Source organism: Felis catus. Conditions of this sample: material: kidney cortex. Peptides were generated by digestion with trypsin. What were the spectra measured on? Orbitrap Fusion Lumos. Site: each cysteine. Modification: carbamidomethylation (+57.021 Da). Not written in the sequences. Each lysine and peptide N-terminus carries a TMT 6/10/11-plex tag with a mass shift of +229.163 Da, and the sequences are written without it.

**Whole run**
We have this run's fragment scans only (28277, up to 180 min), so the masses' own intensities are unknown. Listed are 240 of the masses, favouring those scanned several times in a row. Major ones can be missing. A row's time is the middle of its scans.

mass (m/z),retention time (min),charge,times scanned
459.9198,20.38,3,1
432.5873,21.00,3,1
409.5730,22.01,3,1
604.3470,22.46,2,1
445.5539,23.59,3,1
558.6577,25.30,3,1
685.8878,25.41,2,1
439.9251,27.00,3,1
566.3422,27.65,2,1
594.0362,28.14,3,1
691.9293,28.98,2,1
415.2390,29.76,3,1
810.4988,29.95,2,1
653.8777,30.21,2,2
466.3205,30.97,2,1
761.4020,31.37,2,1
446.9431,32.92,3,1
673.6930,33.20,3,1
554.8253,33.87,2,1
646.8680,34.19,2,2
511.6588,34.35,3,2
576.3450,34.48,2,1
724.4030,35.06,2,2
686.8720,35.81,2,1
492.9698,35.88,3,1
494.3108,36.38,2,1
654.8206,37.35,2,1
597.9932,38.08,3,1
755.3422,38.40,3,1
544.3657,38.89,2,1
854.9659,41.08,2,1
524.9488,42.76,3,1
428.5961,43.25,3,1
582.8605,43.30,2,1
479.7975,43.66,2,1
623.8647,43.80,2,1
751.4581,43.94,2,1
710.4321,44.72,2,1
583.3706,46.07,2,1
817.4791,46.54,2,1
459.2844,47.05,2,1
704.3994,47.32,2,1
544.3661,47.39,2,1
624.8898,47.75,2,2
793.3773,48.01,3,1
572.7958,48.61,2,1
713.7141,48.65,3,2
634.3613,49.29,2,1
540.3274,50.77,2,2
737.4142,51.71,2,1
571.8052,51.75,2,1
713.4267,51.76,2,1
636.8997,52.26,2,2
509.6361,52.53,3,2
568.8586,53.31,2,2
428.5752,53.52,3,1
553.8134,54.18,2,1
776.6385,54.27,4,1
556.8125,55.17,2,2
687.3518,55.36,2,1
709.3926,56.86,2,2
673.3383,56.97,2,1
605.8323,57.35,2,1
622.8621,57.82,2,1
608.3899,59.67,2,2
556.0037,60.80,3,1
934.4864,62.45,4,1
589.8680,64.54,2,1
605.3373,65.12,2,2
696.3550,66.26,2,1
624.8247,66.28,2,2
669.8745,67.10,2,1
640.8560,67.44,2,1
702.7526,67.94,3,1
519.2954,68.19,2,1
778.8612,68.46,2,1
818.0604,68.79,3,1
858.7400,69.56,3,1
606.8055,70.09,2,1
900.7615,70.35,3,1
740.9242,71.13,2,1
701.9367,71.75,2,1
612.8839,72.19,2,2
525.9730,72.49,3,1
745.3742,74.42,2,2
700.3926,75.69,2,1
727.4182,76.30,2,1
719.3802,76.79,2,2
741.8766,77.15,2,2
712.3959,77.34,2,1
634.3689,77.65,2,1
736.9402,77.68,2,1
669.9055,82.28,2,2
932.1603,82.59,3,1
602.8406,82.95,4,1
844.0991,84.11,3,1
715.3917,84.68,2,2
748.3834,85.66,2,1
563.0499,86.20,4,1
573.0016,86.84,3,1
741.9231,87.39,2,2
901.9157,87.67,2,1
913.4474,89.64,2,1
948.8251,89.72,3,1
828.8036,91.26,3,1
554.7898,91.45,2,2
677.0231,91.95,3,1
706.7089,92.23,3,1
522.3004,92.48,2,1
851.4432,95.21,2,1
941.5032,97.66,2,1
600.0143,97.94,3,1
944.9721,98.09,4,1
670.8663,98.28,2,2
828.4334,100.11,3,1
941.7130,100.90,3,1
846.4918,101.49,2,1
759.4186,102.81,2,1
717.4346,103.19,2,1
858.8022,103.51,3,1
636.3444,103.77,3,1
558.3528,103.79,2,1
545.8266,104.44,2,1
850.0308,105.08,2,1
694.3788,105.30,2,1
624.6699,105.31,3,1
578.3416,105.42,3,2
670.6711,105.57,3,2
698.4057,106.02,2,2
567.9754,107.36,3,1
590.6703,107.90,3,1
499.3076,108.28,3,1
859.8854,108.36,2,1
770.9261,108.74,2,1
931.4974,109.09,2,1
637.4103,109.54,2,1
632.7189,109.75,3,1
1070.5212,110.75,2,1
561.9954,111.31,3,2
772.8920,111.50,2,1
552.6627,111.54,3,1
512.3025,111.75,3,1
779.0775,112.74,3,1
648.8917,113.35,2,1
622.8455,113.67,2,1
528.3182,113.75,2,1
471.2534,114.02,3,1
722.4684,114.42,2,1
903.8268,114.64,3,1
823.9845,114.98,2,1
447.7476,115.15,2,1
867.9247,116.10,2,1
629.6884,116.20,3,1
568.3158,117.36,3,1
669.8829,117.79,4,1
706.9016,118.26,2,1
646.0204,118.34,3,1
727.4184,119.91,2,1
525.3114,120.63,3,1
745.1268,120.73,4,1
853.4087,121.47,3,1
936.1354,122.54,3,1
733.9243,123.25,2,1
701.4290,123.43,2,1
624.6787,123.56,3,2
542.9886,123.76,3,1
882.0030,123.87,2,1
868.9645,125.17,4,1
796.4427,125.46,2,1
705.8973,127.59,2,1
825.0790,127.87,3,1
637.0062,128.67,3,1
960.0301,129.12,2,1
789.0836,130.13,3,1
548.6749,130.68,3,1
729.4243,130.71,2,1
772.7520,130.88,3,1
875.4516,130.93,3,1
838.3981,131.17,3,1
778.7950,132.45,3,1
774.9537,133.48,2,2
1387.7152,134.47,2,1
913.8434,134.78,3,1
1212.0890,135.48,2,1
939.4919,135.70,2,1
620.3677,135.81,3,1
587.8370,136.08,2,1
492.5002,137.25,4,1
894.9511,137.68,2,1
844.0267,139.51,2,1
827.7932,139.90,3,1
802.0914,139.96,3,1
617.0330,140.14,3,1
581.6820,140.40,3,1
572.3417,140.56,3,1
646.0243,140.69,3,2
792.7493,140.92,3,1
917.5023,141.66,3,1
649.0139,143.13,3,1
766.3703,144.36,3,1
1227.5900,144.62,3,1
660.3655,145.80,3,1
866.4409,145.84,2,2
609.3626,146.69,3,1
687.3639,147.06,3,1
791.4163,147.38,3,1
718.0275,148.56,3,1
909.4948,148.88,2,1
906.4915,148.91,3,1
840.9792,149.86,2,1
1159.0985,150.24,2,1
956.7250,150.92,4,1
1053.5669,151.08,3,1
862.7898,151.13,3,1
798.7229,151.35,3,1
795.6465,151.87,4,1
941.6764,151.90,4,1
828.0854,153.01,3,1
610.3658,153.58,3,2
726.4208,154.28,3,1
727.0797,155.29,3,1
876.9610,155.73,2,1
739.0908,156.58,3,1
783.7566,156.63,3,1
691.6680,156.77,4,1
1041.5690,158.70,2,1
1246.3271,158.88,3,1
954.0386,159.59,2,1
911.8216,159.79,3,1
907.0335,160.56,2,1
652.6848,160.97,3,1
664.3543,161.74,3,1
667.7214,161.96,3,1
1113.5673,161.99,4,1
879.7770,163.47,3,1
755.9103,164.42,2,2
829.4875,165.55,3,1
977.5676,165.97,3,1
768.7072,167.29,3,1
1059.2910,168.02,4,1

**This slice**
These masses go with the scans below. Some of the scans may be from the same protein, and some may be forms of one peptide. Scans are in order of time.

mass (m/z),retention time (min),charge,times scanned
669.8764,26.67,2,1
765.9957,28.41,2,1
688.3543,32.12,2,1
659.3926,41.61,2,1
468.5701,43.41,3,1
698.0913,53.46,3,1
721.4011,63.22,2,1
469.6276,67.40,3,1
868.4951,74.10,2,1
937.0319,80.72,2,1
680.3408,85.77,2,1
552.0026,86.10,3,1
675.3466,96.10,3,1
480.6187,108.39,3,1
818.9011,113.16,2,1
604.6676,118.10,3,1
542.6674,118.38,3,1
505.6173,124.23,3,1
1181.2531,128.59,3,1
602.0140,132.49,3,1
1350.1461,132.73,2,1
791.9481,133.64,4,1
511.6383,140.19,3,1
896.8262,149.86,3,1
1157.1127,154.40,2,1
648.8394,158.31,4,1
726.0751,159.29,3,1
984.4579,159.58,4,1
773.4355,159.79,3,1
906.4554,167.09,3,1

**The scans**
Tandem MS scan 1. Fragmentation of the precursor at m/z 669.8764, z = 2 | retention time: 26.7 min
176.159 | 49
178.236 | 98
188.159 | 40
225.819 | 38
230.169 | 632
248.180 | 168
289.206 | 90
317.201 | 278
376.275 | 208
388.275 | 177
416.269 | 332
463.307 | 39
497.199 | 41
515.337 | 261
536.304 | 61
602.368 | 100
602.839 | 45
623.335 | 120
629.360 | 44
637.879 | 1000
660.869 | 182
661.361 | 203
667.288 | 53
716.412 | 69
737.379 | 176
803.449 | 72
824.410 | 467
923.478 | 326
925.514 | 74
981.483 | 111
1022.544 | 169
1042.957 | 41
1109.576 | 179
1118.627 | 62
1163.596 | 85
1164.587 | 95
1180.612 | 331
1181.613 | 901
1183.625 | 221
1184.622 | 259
Suggested sequence: SVVSNSCK
Confidence: almost certain, 99%
Close rivals: -
Ions assigned: 230.17 -> tag ion; 289.21 -> a_1; 317.20 -> b_1; 376.28 -> y_1; 388.28 -> a_2; 416.27 -> b_2; 515.34 -> b_3; 536.30 -> y_2; 602.37 -> b_4; 623.34 -> y_3; 660.87 -> prec-H2O(2+); 661.36 -> prec-NH3(2+); 716.41 -> b_5; 737.38 -> y_4; 803.45 -> b_6; 824.41 -> y_5; 923.48 -> y_6; 1022.54 -> y_7

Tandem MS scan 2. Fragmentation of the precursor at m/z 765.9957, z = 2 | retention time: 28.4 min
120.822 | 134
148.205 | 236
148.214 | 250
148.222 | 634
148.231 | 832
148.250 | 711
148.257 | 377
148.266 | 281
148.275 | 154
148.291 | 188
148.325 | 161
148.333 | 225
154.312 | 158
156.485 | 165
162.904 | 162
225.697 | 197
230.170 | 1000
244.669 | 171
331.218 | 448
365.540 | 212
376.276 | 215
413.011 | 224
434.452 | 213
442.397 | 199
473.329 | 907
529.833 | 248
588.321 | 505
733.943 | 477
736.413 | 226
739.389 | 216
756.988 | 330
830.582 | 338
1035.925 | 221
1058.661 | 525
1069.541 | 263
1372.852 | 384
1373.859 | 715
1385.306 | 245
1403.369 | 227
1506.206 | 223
Suggested sequence: TQEIKPK
Confidence: highly likely, 95%
Close rivals: -
Ions assigned: 230.17 -> tag ion; 331.22 -> b_1; 376.28 -> y_1; 473.33 -> y_2; 529.83 -> b_5(2+); 588.32 -> b_3; 756.99 -> prec-H2O(2+); 830.58 -> y_3; 1058.66 -> b_5

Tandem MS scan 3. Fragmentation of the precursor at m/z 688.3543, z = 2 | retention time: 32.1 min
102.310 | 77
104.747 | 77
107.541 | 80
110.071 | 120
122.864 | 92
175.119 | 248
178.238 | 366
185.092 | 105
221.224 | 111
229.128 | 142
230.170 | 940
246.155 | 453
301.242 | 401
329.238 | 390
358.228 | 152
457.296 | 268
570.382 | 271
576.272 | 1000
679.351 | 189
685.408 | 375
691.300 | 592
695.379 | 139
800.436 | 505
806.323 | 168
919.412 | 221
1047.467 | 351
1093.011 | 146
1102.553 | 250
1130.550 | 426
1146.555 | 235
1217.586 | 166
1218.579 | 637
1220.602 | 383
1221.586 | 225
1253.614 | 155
Suggested sequence: VQIDDGSGEAR
Confidence: almost certain, 99%
Close rivals: -
Ions assigned: 175.12 -> y_1; 229.13 -> y_2-NH3; 230.17 -> tag ion; 246.16 -> y_2; 301.24 -> a_1; 329.24 -> b_1; 457.30 -> b_2; 570.38 -> b_3; 576.27 -> y_6; 679.35 -> prec-H2O(2+); 685.41 -> b_4; 691.30 -> y_7; 800.44 -> b_5; 806.32 -> y_8; 919.41 -> y_9; 1047.47 -> y_10; 1102.55 -> a_9; 1130.55 -> b_9

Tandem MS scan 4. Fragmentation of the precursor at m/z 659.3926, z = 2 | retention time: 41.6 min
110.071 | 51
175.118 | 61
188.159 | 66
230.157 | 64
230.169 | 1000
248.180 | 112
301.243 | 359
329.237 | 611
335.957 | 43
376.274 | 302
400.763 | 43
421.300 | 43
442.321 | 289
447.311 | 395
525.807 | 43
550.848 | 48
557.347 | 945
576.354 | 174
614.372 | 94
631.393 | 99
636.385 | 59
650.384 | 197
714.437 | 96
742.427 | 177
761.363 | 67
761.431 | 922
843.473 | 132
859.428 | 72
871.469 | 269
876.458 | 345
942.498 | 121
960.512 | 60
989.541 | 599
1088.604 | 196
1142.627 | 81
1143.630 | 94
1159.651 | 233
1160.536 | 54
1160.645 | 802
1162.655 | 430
Suggested sequence: VLDGQEAK
Confidence: almost certain, 99%
Close rivals: -
Ions assigned: 230.17 -> tag ion; 301.24 -> a_1; 329.24 -> b_1; 376.27 -> y_1; 442.32 -> b_2; 447.31 -> y_2; 557.35 -> b_3; 576.35 -> y_3; 614.37 -> b_4; 650.38 -> prec-H2O(2+); 742.43 -> b_5; 761.43 -> y_5; 843.47 -> a_6; 859.43 -> y_6-NH3; 871.47 -> b_6; 876.46 -> y_6; 942.50 -> b_7; 989.54 -> y_7

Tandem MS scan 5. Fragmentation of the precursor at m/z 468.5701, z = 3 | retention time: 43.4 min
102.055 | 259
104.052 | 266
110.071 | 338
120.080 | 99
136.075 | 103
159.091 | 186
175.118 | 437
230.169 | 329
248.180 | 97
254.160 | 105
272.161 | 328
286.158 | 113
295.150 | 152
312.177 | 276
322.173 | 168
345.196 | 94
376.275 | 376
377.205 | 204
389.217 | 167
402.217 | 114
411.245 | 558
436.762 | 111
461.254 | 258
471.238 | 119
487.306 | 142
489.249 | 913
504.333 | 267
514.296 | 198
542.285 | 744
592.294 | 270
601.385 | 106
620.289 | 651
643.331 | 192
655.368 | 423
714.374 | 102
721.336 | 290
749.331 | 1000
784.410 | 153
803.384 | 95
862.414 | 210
Suggested sequence: DGSMELMVHR
Confidence: almost certain, 99%
Close rivals: -
Ions assigned: 102.06 -> Imm-E; 104.05 -> Imm-M; 110.07 -> Imm-H; 175.12 -> y_1; 230.17 -> tag ion; 295.15 -> y_2-NH3; 312.18 -> y_2; 345.20 -> b_1; 402.22 -> b_2; 411.25 -> y_3; 461.25 -> a_3; 471.24 -> b_3-H2O; 489.25 -> b_3; 542.29 -> y_4; 592.29 -> a_4; 620.29 -> b_4; 655.37 -> y_5; 721.34 -> a_5; 749.33 -> b_5; 784.41 -> y_6; 862.41 -> b_6

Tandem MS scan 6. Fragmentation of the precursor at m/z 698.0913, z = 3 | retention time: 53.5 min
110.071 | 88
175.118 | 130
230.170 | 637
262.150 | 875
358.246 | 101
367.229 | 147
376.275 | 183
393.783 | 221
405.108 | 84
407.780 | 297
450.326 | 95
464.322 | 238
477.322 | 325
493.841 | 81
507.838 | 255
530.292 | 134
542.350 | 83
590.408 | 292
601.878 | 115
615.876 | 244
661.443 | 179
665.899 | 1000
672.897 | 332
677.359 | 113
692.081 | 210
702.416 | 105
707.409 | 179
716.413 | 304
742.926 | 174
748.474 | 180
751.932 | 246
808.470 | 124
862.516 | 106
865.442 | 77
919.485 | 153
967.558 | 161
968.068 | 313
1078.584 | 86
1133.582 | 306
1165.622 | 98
Suggested sequence: KQVLSSENSALTK
Confidence: almost certain, 99%
Close rivals: -
Ions assigned: 230.17 -> tag ion; 358.25 -> b_2(2+); 376.28 -> y_1; 407.78 -> b_3(2+); 464.32 -> b_4(2+); 477.32 -> y_2; 507.84 -> b_5(2+); 542.35 -> b_6-H2O(2+); 590.41 -> y_3; 615.88 -> b_7(2+); 661.44 -> y_4; 672.90 -> b_8(2+); 692.08 -> prec-H2O(3+); 707.41 -> b_9-H2O(2+); 716.41 -> b_9(2+); 742.93 -> b_10-H2O(2+); 748.47 -> y_5; 751.93 -> b_10(2+); 808.47 -> b_11(2+); 862.52 -> y_6; 1078.58 -> y_8; 1165.62 -> y_9

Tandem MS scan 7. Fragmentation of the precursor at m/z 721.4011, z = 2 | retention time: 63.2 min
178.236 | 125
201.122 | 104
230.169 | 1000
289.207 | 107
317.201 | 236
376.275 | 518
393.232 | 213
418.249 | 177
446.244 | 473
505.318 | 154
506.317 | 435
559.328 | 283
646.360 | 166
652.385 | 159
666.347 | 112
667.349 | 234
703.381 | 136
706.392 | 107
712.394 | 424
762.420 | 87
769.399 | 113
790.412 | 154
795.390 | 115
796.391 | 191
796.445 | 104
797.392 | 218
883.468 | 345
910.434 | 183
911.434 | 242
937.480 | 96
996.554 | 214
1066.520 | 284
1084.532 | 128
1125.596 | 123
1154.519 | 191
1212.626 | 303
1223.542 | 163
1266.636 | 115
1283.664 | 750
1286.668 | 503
Suggested sequence: SELSGSFEK
Confidence: almost certain, 99%
Close rivals: -
Ions assigned: 201.12 -> int. LS; 230.17 -> tag ion; 289.21 -> a_1; 317.20 -> b_1; 376.28 -> y_1; 418.25 -> a_2; 446.24 -> b_2; 505.32 -> y_2; 559.33 -> b_3; 646.36 -> b_4; 652.39 -> y_3; 703.38 -> b_5; 712.39 -> prec-H2O(2+); 762.42 -> a_6; 790.41 -> b_6; 796.45 -> y_5; 883.47 -> y_6; 937.48 -> b_7; 996.55 -> y_7; 1066.52 -> b_8; 1125.60 -> y_8

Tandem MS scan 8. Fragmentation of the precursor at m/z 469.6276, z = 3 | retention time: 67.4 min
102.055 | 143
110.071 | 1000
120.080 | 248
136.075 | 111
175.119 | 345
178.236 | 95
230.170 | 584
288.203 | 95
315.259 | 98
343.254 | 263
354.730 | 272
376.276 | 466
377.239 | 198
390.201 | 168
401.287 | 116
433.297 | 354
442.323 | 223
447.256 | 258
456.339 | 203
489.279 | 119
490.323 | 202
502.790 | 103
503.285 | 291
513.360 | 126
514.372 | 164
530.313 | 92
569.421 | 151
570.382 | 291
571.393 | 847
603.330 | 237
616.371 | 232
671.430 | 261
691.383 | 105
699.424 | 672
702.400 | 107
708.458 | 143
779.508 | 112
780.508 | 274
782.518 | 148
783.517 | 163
Suggested sequence: LVAGEHGLIIR
Confidence: almost certain, 99%
Close rivals: -
Ions assigned: 102.06 -> Imm-E; 110.07 -> Imm-H; 175.12 -> y_1; 230.17 -> tag ion; 288.20 -> y_2; 315.26 -> a_1; 343.25 -> b_1; 354.73 -> y_6(2+); 401.29 -> y_3; 442.32 -> b_2; 447.26 -> b_7(2+); 513.36 -> b_3; 514.37 -> y_4; 570.38 -> b_4; 571.39 -> y_5; 671.43 -> a_5; 699.42 -> b_5; 708.46 -> y_6

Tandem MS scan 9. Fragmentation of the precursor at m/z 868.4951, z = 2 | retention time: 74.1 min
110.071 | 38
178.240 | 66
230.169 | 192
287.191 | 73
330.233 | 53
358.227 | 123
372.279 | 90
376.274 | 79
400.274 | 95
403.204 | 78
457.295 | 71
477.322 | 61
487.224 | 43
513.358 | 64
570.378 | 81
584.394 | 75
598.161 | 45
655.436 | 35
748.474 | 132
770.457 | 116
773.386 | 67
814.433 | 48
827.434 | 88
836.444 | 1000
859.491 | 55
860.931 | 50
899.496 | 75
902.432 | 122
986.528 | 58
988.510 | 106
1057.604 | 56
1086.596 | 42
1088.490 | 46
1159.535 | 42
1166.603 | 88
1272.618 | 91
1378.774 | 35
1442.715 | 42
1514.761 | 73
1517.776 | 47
Against scan 6, this peptide measures about 356.28 Da lighter. The peaks in common include scan 6's y_1, y_2 and y_5.
Suggested sequence: QVLSSEN(deam)SALTK
Confidence: almost certain, 98%
Close rivals: -
Ions assigned: 230.17 -> tag ion; 330.23 -> a_1; 358.23 -> b_1; 376.27 -> y_1; 457.30 -> b_2; 477.32 -> y_2; 570.38 -> b_3; 748.47 -> y_5; 859.49 -> prec-H2O(2+); 988.51 -> b_7; 1166.60 -> y_9

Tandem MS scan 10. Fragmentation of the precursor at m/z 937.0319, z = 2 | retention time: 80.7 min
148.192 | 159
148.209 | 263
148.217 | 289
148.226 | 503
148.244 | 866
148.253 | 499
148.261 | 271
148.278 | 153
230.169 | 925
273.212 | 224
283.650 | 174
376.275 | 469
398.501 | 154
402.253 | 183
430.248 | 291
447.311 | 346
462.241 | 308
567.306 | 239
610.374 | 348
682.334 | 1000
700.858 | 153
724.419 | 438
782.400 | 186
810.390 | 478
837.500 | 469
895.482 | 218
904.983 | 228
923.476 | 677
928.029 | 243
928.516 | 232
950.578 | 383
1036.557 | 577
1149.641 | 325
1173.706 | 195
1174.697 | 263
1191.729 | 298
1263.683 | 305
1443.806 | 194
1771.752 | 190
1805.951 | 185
Suggested sequence: AEHDQLLLNYAK
Confidence: almost certain, 99%
Close rivals: -
Ions assigned: 230.17 -> tag ion; 273.21 -> a_1; 376.28 -> y_1; 402.25 -> a_2; 430.25 -> b_2; 447.31 -> y_2; 462.24 -> b_6(2+); 567.31 -> b_3; 610.37 -> y_3; 682.33 -> b_4; 724.42 -> y_4; 782.40 -> a_5; 810.39 -> b_5; 837.50 -> y_5; 895.48 -> a_6; 923.48 -> b_6; 928.03 -> prec-H2O(2+); 928.52 -> prec-NH3(2+); 950.58 -> y_6; 1036.56 -> b_7; 1149.64 -> b_8; 1174.70 -> y_8-NH3; 1191.73 -> y_8; 1263.68 -> b_9; 1443.81 -> y_10

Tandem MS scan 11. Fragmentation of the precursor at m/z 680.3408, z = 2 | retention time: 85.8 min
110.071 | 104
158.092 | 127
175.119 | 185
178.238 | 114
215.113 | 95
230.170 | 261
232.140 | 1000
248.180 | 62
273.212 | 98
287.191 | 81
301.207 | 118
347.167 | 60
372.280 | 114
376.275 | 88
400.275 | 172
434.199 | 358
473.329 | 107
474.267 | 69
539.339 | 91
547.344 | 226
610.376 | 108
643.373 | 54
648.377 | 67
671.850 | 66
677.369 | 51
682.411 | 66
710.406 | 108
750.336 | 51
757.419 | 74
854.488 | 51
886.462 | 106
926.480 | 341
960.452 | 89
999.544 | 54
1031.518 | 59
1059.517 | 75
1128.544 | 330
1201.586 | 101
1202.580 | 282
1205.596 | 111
Suggested sequence: GLFYTDSN(deam)GR
Confidence: almost certain, 99%
Close rivals: -
Ions assigned: 158.09 -> y_1-NH3; 175.12 -> y_1; 215.11 -> y_2-NH3; 230.17 -> tag ion; 232.14 -> y_2; 287.19 -> b_1; 347.17 -> y_3; 372.28 -> a_2; 400.28 -> b_2; 434.20 -> y_4; 547.34 -> b_3; 682.41 -> a_4; 710.41 -> b_4; 926.48 -> b_6; 1128.54 -> b_8

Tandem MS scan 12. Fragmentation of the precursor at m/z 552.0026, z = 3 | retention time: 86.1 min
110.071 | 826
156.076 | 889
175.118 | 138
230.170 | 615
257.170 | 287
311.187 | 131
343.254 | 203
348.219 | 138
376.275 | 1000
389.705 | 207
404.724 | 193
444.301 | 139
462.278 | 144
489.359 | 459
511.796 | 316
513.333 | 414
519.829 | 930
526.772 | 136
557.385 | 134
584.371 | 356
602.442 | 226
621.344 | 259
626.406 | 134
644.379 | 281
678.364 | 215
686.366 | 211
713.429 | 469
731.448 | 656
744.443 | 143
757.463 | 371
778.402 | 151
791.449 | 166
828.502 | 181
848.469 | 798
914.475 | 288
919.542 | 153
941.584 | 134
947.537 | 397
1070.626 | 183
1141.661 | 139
Suggested sequence: LTISSPLEAHK
Confidence: almost certain, 99%
Close rivals: -
Ions assigned: 110.07 -> Imm-H; 230.17 -> tag ion; 257.17 -> y_2(2+); 343.25 -> b_1; 376.28 -> y_1; 444.30 -> b_2; 462.28 -> y_6(2+); 513.33 -> y_2; 557.39 -> b_3; 584.37 -> y_3; 626.41 -> b_4-H2O; 731.45 -> b_5; 828.50 -> b_6; 941.58 -> b_7; 1070.63 -> b_8; 1141.66 -> b_9

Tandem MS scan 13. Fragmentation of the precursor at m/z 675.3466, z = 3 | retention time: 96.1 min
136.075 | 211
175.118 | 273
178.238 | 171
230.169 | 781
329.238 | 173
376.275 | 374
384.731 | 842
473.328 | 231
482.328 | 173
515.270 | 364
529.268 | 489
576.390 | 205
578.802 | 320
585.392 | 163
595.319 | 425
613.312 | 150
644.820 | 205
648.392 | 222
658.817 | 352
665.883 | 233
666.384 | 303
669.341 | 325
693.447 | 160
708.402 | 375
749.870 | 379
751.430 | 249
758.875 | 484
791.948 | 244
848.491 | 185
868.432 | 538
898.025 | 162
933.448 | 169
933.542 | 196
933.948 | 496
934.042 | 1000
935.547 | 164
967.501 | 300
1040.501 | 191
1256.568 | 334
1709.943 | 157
Suggested sequence: unidentified

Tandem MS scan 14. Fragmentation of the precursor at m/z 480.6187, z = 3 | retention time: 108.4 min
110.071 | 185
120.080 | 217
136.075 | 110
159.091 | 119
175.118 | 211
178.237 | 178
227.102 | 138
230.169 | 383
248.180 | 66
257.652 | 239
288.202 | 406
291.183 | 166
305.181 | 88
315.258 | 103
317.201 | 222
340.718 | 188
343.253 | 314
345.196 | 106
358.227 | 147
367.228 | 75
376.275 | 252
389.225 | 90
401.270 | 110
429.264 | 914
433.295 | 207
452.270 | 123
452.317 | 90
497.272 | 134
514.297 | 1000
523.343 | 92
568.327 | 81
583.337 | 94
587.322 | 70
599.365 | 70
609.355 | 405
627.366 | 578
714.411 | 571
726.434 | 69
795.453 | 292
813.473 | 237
Suggested sequence: AGAPTVSLPELR
Confidence: almost certain, 99%
Close rivals: -
Ions assigned: 175.12 -> y_1; 227.10 -> int. PE; 230.17 -> tag ion; 257.65 -> y_4(2+); 288.20 -> y_2; 358.23 -> b_2; 401.27 -> a_3; 429.26 -> b_3; 497.27 -> y_4-NH3; 514.30 -> y_4; 599.37 -> a_5; 609.36 -> b_5-H2O; 627.37 -> b_5; 714.41 -> y_6; 726.43 -> b_6; 795.45 -> b_7-H2O

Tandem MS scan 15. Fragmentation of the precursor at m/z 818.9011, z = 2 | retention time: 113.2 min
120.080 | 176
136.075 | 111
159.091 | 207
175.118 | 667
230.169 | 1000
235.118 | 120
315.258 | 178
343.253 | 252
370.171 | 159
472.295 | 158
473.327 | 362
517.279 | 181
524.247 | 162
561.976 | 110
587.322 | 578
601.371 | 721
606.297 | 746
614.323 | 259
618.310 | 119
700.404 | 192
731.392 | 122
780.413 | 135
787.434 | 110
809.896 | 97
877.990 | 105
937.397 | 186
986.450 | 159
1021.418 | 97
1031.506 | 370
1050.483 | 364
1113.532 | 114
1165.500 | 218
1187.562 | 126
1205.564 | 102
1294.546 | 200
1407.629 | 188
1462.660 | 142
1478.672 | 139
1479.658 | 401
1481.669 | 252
Suggested sequence: LEDISEDSSWAR
Confidence: almost certain, 99%
Close rivals: -
Ions assigned: 159.09 -> Imm-W; 175.12 -> y_1; 230.17 -> tag ion; 315.26 -> a_1; 343.25 -> b_1; 472.30 -> b_2; 587.32 -> b_3; 606.30 -> y_5; 700.40 -> b_4; 787.43 -> b_5; 809.90 -> prec-H2O(2+); 937.40 -> y_8; 1031.51 -> b_7; 1050.48 -> y_9; 1165.50 -> y_10; 1187.56 -> b_9-H2O; 1205.56 -> b_9; 1294.55 -> y_11

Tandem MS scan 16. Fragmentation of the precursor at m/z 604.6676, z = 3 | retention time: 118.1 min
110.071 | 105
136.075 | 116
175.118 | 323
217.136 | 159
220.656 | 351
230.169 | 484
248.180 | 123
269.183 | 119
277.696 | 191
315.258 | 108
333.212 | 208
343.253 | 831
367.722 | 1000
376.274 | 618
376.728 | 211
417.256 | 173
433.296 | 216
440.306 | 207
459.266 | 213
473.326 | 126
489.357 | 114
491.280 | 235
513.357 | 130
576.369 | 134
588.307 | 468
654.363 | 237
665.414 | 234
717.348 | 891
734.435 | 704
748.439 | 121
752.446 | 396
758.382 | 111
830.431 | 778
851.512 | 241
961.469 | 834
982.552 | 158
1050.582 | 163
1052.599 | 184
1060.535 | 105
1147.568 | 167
Suggested sequence: LPPQSVMIEEVNAR
Confidence: almost certain, 99%
Close rivals: -
Ions assigned: 175.12 -> y_1; 230.17 -> tag ion; 315.26 -> a_1; 343.25 -> b_1; 440.31 -> b_2; 459.27 -> y_4; 588.31 -> y_5; 665.41 -> b_4; 717.35 -> y_6; 734.44 -> b_5-H2O; 752.45 -> b_5; 830.43 -> y_7; 851.51 -> b_6; 961.47 -> y_8; 982.55 -> b_7; 1060.54 -> y_9; 1147.57 -> y_10

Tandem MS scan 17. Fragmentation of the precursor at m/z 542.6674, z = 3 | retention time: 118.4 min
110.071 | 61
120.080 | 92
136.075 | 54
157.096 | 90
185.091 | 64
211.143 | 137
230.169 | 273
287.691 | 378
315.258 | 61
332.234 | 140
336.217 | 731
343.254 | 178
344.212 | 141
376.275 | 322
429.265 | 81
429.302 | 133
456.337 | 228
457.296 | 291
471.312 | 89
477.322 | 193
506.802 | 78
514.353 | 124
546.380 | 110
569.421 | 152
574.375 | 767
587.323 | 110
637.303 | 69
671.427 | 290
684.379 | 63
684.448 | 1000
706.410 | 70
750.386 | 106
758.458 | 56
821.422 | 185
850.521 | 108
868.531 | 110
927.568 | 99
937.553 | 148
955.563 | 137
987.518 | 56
Suggested sequence: LLLDPSSPPTK
Confidence: almost certain, 99%
Close rivals: -
Ions assigned: 157.10 -> int. PS-CO; 185.09 -> int. PS; 230.17 -> tag ion; 287.69 -> y_3(2+); 315.26 -> a_1; 336.22 -> y_4(2+); 343.25 -> b_1; 376.28 -> y_1; 456.34 -> b_2; 477.32 -> y_2; 569.42 -> b_3; 574.38 -> y_3; 671.43 -> y_4; 684.45 -> b_4; 758.46 -> y_5; 850.52 -> b_6-H2O; 868.53 -> b_6; 927.57 -> a_7; 937.55 -> b_7-H2O; 955.56 -> b_7

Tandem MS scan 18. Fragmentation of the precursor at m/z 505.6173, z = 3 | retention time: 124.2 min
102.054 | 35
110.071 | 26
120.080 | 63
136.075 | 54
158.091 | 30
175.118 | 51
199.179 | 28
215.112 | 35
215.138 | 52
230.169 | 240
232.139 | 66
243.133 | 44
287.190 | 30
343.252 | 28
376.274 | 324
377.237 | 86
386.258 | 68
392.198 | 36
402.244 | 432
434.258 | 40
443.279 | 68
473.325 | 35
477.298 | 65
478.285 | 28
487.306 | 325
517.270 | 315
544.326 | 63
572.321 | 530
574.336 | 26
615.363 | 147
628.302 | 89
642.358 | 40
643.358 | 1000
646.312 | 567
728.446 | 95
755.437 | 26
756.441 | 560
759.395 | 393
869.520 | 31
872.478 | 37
Suggested sequence: GVGEALLEDGLGR
Confidence: almost certain, 99%
Close rivals: -
Ions assigned: 102.05 -> Imm-E; 158.09 -> y_1-NH3; 175.12 -> y_1; 215.11 -> y_2-NH3; 215.14 -> int. LE-CO; 230.17 -> tag ion; 232.14 -> y_2; 243.13 -> int. LE; 287.19 -> b_1; 386.26 -> b_2; 402.24 -> y_4; 443.28 -> b_3; 517.27 -> y_5; 544.33 -> a_4; 572.32 -> b_4; 615.36 -> a_5; 628.30 -> y_6-H2O; 643.36 -> b_5; 646.31 -> y_6; 728.45 -> a_6; 756.44 -> b_6; 759.40 -> y_7; 869.52 -> b_7; 872.48 -> y_8

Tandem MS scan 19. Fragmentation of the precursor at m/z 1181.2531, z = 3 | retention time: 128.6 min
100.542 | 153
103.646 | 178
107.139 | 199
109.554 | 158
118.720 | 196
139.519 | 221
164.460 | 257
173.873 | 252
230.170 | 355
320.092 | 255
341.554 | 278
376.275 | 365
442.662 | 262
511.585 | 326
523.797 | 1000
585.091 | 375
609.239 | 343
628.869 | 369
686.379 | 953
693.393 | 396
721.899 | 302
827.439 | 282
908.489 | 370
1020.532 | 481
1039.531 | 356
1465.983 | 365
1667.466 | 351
Suggested sequence: SAADKDPIDALSGDFDSCPTPTETSEK
Confidence: highly likely, 90%
Close rivals: -
Ions assigned: 230.17 -> tag ion; 376.28 -> y_1; 523.80 -> b_6(2+); 628.87 -> b_8(2+); 686.38 -> b_9(2+); 693.39 -> y_4; 721.90 -> b_10(2+); 1020.53 -> y_7

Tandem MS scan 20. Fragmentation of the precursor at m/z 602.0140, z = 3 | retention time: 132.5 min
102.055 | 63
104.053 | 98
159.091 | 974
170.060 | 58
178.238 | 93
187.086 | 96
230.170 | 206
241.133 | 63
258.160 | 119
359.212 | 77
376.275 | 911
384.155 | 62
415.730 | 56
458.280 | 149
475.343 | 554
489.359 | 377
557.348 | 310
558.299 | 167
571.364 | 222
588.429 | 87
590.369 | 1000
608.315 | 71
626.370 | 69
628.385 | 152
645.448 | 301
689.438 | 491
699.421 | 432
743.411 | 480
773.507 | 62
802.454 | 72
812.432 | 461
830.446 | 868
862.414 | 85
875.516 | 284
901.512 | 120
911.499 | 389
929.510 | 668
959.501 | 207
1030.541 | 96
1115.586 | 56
Suggested sequence: EVVADSVWVDVK
Confidence: almost certain, 99%
Close rivals: -
Ions assigned: 102.06 -> Imm-E; 159.09 -> Imm-W; 230.17 -> tag ion; 359.21 -> b_1; 376.28 -> y_1; 458.28 -> b_2; 475.34 -> y_2; 557.35 -> b_3; 590.37 -> y_3; 628.39 -> b_4; 689.44 -> y_4; 743.41 -> b_5; 802.45 -> a_6; 812.43 -> b_6-H2O; 830.45 -> b_6; 875.52 -> y_5; 901.51 -> a_7; 911.50 -> b_7-H2O; 929.51 -> b_7; 1115.59 -> b_8

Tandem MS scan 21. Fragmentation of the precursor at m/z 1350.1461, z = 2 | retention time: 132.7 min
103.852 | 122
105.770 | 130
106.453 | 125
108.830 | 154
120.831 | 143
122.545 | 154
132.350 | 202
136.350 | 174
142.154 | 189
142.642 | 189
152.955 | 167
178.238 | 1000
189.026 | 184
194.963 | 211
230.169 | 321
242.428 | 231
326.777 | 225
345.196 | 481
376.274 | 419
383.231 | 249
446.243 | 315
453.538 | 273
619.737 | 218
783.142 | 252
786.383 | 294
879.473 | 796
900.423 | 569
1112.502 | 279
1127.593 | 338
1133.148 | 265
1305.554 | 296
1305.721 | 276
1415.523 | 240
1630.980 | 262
Suggested sequence: DTPENNPDTPFDFTPENYK
Confidence: highly likely, 90%
Close rivals: -
Ions assigned: 230.17 -> tag ion; 345.20 -> b_1; 376.27 -> y_1; 446.24 -> b_2; 786.38 -> b_5; 879.47 -> y_5; 900.42 -> b_6; 1112.50 -> b_8; 1127.59 -> y_7

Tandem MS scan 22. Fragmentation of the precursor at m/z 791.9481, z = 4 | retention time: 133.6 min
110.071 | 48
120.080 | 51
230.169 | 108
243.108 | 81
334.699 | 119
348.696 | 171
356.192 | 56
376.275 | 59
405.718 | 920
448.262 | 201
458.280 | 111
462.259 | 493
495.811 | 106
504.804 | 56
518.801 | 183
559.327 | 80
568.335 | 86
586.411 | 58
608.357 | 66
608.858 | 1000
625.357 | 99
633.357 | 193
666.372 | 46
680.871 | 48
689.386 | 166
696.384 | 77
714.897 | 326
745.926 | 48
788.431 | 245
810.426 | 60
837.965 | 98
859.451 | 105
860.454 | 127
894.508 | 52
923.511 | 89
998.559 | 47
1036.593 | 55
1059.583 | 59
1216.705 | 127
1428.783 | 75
Suggested sequence: IDTHNIIVNQLVFPDPEKPCK
Confidence: almost certain, 99%
Close rivals: -
Ions assigned: 110.07 -> Imm-H; 120.08 -> Imm-F; 230.17 -> tag ion; 243.11 -> int. NQ; 348.70 -> b_4(2+); 356.19 -> int. NQL; 376.28 -> y_1; 405.72 -> b_5(2+); 458.28 -> b_2; 462.26 -> b_6(2+); 495.81 -> y_4(2+); 518.80 -> b_7(2+); 559.33 -> b_3; 568.34 -> b_8(2+); 608.86 -> y_6(2+); 625.36 -> b_9(2+); 633.36 -> y_3; 666.37 -> y_7(2+); 680.87 -> b_10-NH3(2+); 689.39 -> b_10(2+); 696.38 -> b_4; 714.90 -> y_8(2+); 745.93 -> b_11(2+); 788.43 -> y_9(2+); 810.43 -> b_5; 837.97 -> y_10(2+); 894.51 -> y_11(2+); 923.51 -> b_6; 1036.59 -> b_7; 1216.71 -> y_6; 1428.78 -> y_8

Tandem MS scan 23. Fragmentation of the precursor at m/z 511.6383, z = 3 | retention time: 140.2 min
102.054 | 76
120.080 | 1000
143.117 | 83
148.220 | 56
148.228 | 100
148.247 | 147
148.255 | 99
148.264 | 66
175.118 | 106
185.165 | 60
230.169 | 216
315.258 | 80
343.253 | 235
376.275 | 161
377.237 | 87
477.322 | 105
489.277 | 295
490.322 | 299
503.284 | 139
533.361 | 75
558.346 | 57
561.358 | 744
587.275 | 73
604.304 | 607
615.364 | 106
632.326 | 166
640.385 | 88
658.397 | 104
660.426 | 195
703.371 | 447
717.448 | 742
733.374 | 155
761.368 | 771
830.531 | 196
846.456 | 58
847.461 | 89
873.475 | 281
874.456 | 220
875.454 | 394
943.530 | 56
Suggested sequence: FLAVGLVDNTVR
Confidence: almost certain, 99%
Close rivals: -
Ions assigned: 120.08 -> Imm-F; 175.12 -> y_1; 230.17 -> tag ion; 377.24 -> b_1; 489.28 -> y_4; 490.32 -> b_2; 533.36 -> a_3; 561.36 -> b_3; 587.28 -> y_5-NH3; 604.30 -> y_5; 660.43 -> b_4; 703.37 -> y_6; 717.45 -> b_5; 830.53 -> b_6; 873.48 -> y_8

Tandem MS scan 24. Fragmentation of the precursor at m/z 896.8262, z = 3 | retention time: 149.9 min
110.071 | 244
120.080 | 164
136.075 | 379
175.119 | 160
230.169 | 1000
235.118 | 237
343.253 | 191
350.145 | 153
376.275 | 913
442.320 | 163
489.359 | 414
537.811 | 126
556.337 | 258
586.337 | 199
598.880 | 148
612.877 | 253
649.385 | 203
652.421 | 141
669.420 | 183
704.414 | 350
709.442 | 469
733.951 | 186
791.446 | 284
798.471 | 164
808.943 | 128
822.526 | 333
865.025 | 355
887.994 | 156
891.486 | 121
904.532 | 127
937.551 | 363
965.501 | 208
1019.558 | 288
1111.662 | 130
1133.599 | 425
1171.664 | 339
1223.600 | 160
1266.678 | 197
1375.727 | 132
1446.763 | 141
Suggested sequence: IVFDSIDNLEAAPHDIGYIK
Confidence: almost certain, 99%
Close rivals: -
Ions assigned: 110.07 -> Imm-H; 120.08 -> Imm-F; 136.08 -> Imm-Y; 230.17 -> tag ion; 235.12 -> int. PH; 343.25 -> b_1; 350.15 -> int. PHD; 376.28 -> y_1; 442.32 -> b_2; 489.36 -> y_2; 537.81 -> y_7(2+); 586.34 -> y_8(2+); 652.42 -> y_3; 704.41 -> b_4; 709.44 -> y_4; 791.45 -> b_5; 822.53 -> y_5; 904.53 -> b_6; 937.55 -> y_6; 1019.56 -> b_7; 1133.60 -> b_8; 1171.66 -> y_8; 1375.73 -> b_10; 1446.76 -> b_11

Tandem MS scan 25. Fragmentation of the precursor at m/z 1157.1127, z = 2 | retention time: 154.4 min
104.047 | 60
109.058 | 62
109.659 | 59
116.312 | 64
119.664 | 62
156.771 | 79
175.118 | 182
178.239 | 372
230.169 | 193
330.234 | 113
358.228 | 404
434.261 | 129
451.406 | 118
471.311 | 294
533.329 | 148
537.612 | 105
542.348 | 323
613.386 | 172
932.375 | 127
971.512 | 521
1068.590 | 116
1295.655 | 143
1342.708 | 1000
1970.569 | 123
Suggested sequence: QLAAGWDPCEVLLSNALAR
Confidence: highly likely, 90%
Close rivals: -
Ions assigned: 175.12 -> y_1; 230.17 -> tag ion; 330.23 -> a_1; 358.23 -> b_1; 471.31 -> b_2; 542.35 -> b_3; 613.39 -> b_4; 971.51 -> b_7; 1342.71 -> y_12

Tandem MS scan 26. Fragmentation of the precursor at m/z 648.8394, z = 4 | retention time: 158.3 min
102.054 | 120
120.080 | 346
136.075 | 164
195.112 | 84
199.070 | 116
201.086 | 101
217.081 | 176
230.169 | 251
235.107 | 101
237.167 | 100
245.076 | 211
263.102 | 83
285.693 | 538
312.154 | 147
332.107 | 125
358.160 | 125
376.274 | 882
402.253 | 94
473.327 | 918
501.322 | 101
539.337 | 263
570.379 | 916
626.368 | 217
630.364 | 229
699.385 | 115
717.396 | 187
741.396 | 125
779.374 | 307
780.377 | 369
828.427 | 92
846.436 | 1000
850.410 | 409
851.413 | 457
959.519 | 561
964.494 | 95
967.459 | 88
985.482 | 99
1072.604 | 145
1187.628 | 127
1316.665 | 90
Suggested sequence: ALSESELIDELSEDFDPPK
Confidence: almost certain, 99%
Close rivals: -
Ions assigned: 102.05 -> Imm-E; 120.08 -> Imm-F; 195.11 -> int. PP; 199.07 -> int. SE-H2O; 217.08 -> int. SE; 230.17 -> tag ion; 235.11 -> int. DF-CO; 237.17 -> y_2(2+); 245.08 -> int. DE; 263.10 -> int. DF; 285.69 -> y_3(2+); 332.11 -> int. SED; 358.16 -> int. IDE; 376.27 -> y_1; 473.33 -> y_2; 501.32 -> b_3; 570.38 -> y_3; 630.36 -> b_4; 699.39 -> b_5-H2O; 717.40 -> b_5; 828.43 -> b_6-H2O; 846.44 -> b_6; 959.52 -> b_7; 1072.60 -> b_8; 1187.63 -> b_9; 1316.67 -> b_10

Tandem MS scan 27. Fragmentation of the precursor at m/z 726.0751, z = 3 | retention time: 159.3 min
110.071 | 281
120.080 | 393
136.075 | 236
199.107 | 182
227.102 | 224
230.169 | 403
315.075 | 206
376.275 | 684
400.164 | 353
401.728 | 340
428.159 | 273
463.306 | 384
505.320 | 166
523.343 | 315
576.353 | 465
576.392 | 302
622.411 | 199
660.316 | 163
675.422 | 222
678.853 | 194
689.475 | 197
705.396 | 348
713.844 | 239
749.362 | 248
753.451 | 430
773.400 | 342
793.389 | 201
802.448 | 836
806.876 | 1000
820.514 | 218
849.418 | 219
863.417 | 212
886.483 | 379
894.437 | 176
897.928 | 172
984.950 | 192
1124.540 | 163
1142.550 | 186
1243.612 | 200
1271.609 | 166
Suggested sequence: EWDLLNENIMLLSK
Confidence: almost certain, 99%
Close rivals: -
Ions assigned: 230.17 -> tag ion; 376.28 -> y_1; 463.31 -> y_2; 576.39 -> y_3; 660.32 -> b_3; 689.48 -> y_4; 773.40 -> b_4; 820.51 -> y_5; 886.48 -> b_5; 1243.61 -> b_8

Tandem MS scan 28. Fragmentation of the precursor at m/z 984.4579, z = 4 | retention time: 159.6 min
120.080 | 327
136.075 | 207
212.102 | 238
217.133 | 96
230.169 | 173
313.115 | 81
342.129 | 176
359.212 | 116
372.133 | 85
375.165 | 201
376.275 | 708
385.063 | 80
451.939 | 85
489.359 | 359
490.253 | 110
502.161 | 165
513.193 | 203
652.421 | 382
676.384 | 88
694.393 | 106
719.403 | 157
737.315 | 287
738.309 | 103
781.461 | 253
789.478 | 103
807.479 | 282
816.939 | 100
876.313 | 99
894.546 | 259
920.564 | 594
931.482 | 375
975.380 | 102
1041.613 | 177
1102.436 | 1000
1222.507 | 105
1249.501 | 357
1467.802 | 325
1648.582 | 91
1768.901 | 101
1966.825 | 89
Suggested sequence: EMSCYSDFPFPEDCPNYVPNSQFLEYLK
Confidence: highly likely, 90%
Close rivals: -
Ions assigned: 120.08 -> Imm-F; 136.08 -> Imm-Y; 212.10 -> int. PN; 230.17 -> tag ion; 342.13 -> int. PED; 359.21 -> b_1; 372.13 -> int. CPN; 375.17 -> int. PNY; 376.28 -> y_1; 489.36 -> y_2; 490.25 -> b_2; 502.16 -> int. PEDC; 652.42 -> y_3; 737.32 -> b_4; 781.46 -> y_4; 894.55 -> y_5; 1041.61 -> y_6; 1102.44 -> b_7; 1249.50 -> b_8; 1467.80 -> y_10

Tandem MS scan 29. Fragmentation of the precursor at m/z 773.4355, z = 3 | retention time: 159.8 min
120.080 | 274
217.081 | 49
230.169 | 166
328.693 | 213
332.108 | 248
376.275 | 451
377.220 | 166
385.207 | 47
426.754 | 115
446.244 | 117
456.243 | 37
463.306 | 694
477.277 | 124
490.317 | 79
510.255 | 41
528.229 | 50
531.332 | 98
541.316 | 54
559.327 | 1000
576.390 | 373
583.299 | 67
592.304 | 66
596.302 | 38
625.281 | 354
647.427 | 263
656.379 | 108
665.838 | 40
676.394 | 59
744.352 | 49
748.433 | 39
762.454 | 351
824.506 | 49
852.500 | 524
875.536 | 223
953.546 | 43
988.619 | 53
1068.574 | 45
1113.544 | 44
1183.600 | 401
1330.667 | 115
Suggested sequence: ESLPPVTDDFLLDALSK
Confidence: almost certain, 99%
Close rivals: -
Ions assigned: 120.08 -> Imm-F; 217.08 -> int. TD; 230.17 -> tag ion; 332.11 -> int. TDD; 376.28 -> y_1; 446.24 -> b_2; 463.31 -> y_2; 510.26 -> int. PPVTD; 528.23 -> int. PVTDD; 531.33 -> a_3; 541.32 -> b_3-H2O; 559.33 -> b_3; 576.39 -> y_3; 625.28 -> int. PPVTDD; 647.43 -> y_4; 656.38 -> b_4; 762.45 -> y_5; 824.51 -> a_6; 852.50 -> b_6; 875.54 -> y_6; 953.55 -> b_7; 988.62 -> y_7; 1068.57 -> b_8; 1183.60 -> b_9; 1330.67 -> b_10

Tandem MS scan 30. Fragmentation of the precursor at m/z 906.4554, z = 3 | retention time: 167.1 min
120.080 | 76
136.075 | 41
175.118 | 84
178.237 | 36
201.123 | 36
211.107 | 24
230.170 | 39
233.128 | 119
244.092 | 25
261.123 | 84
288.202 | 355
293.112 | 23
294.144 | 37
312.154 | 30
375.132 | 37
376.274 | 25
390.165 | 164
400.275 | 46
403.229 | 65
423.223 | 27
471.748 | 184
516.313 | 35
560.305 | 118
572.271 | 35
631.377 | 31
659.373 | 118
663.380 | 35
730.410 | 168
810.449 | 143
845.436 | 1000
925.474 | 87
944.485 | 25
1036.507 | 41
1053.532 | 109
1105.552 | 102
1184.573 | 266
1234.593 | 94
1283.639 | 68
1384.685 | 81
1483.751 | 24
Suggested sequence: GICVADPYEVTVMQDFFIDLR
Confidence: almost certain, 99%
Close rivals: -
Ions assigned: 120.08 -> Imm-F; 136.08 -> Imm-Y; 175.12 -> y_1; 201.12 -> int. VT; 230.17 -> tag ion; 233.13 -> int. PY-CO; 244.09 -> int. QD; 261.12 -> int. PY; 288.20 -> y_2; 293.11 -> int. YE; 375.13 -> int. MQD; 390.17 -> int. PYE; 400.28 -> b_2; 403.23 -> y_3; 516.31 -> y_4; 560.31 -> b_3; 631.38 -> a_4; 659.37 -> b_4; 663.38 -> y_5; 730.41 -> b_5; 810.45 -> y_6; 845.44 -> b_6; 925.47 -> y_7; 1036.51 -> y_8-NH3; 1053.53 -> y_8; 1105.55 -> b_8; 1184.57 -> y_9; 1234.59 -> b_9; 1283.64 -> y_10; 1384.69 -> y_11; 1483.75 -> y_12

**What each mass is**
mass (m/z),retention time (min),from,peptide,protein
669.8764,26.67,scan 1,SVVSNSCK,FMO1
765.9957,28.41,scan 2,TQEIKPK,CAST
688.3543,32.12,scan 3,VQIDDGSGEAR,Complement C3 (A0ABI8ASK7)
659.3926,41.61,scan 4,VLDGQEAK,AUH
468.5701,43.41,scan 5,DGSMELMVHR,MAN2B1
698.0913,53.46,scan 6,KQVLSSENSALTK,Complement C3 (A0ABI8ASK7)
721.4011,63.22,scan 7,SELSGSFEK,ANXA13
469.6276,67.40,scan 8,LVAGEHGLIIR,NRDC
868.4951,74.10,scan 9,QVLSSEN(deam)SALTK,Complement C3 (A0ABI8ASK7)
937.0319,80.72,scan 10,AEHDQLLLNYAK,LMNB1
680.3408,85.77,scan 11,GLFYTDSN(deam)GR,MAN2B1
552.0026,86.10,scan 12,LTISSPLEAHK,SF3B3
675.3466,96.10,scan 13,unknown,-
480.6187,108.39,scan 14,AGAPTVSLPELR,a variant or close relative of TSTD1
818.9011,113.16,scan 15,LEDISEDSSWAR,SLC5A2
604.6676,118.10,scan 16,LPPQSVMIEEVNAR,FMO1
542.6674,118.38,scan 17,LLLDPSSPPTK,LAMTOR1
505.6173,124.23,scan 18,GVGEALLEDGLGR,MAN2B1
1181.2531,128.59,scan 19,SAADKDPIDALSGDFDSCPTPTETSEK,CAST
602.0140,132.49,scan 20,EVVADSVWVDVK,Complement C3 (A0ABI8ASK7)
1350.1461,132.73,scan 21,DTPENNPDTPFDFTPENYK,NDUFV2
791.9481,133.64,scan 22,IDTHNIIVNQLVFPDPEKPCK,GET3
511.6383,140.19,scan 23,FLAVGLVDNTVR,SF3B3
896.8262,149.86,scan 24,IVFDSIDNLEAAPHDIGYIK,NAGK
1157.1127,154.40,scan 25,QLAAGWDPCEVLLSNALAR,MAN2B1
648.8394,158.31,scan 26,ALSESELIDELSEDFDPPK,CAST
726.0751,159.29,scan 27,EWDLLNENIMLLSK,PSMD12
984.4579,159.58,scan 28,EMSCYSDFPFPEDCPNYVPNSQFLEYLK,FMO1
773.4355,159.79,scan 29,ESLPPVTDDFLLDALSK,CAST
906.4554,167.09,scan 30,GICVADPYEVTVMQDFFIDLR,Complement C3 (A0ABI8ASK7)

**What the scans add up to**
- Scans 1, 16 and 28: 3 peptides of Dimethylaniline monooxygenase [N-oxide-forming] (FMO1, A0ABI7WAA9). These scans cover residues 57-92 and 399-412 of its 532 residues.
- Scans 2, 19, 26 and 29: 4 peptides of Calpastatin (CAST, A0ABI7WUM1). These scans cover residues 135-141, 447-465, 586-602 and 729-755 of its 799 residues.
- Scans 3, 6, 9, 20 and 30: 5 peptides of Complement C3 (C3, A0ABI8ASK7). These scans cover residues 67-79, 291-301, 546-557 and 815-835 of its 1741 residues.
- Scans 5, 11, 18 and 25: 4 peptides of Lysosomal alpha-mannosidase (MAN2B1, O46432). These scans cover residues 466-484, 739-748, 804-813 and 822-834 of its 1007 residues.
- Scans 12 and 23: 2 peptides of Splicing factor 3B subunit 3 (SF3B3, M3WBJ5). These scans cover residues 152-162 and 604-615 of its 1217 residues.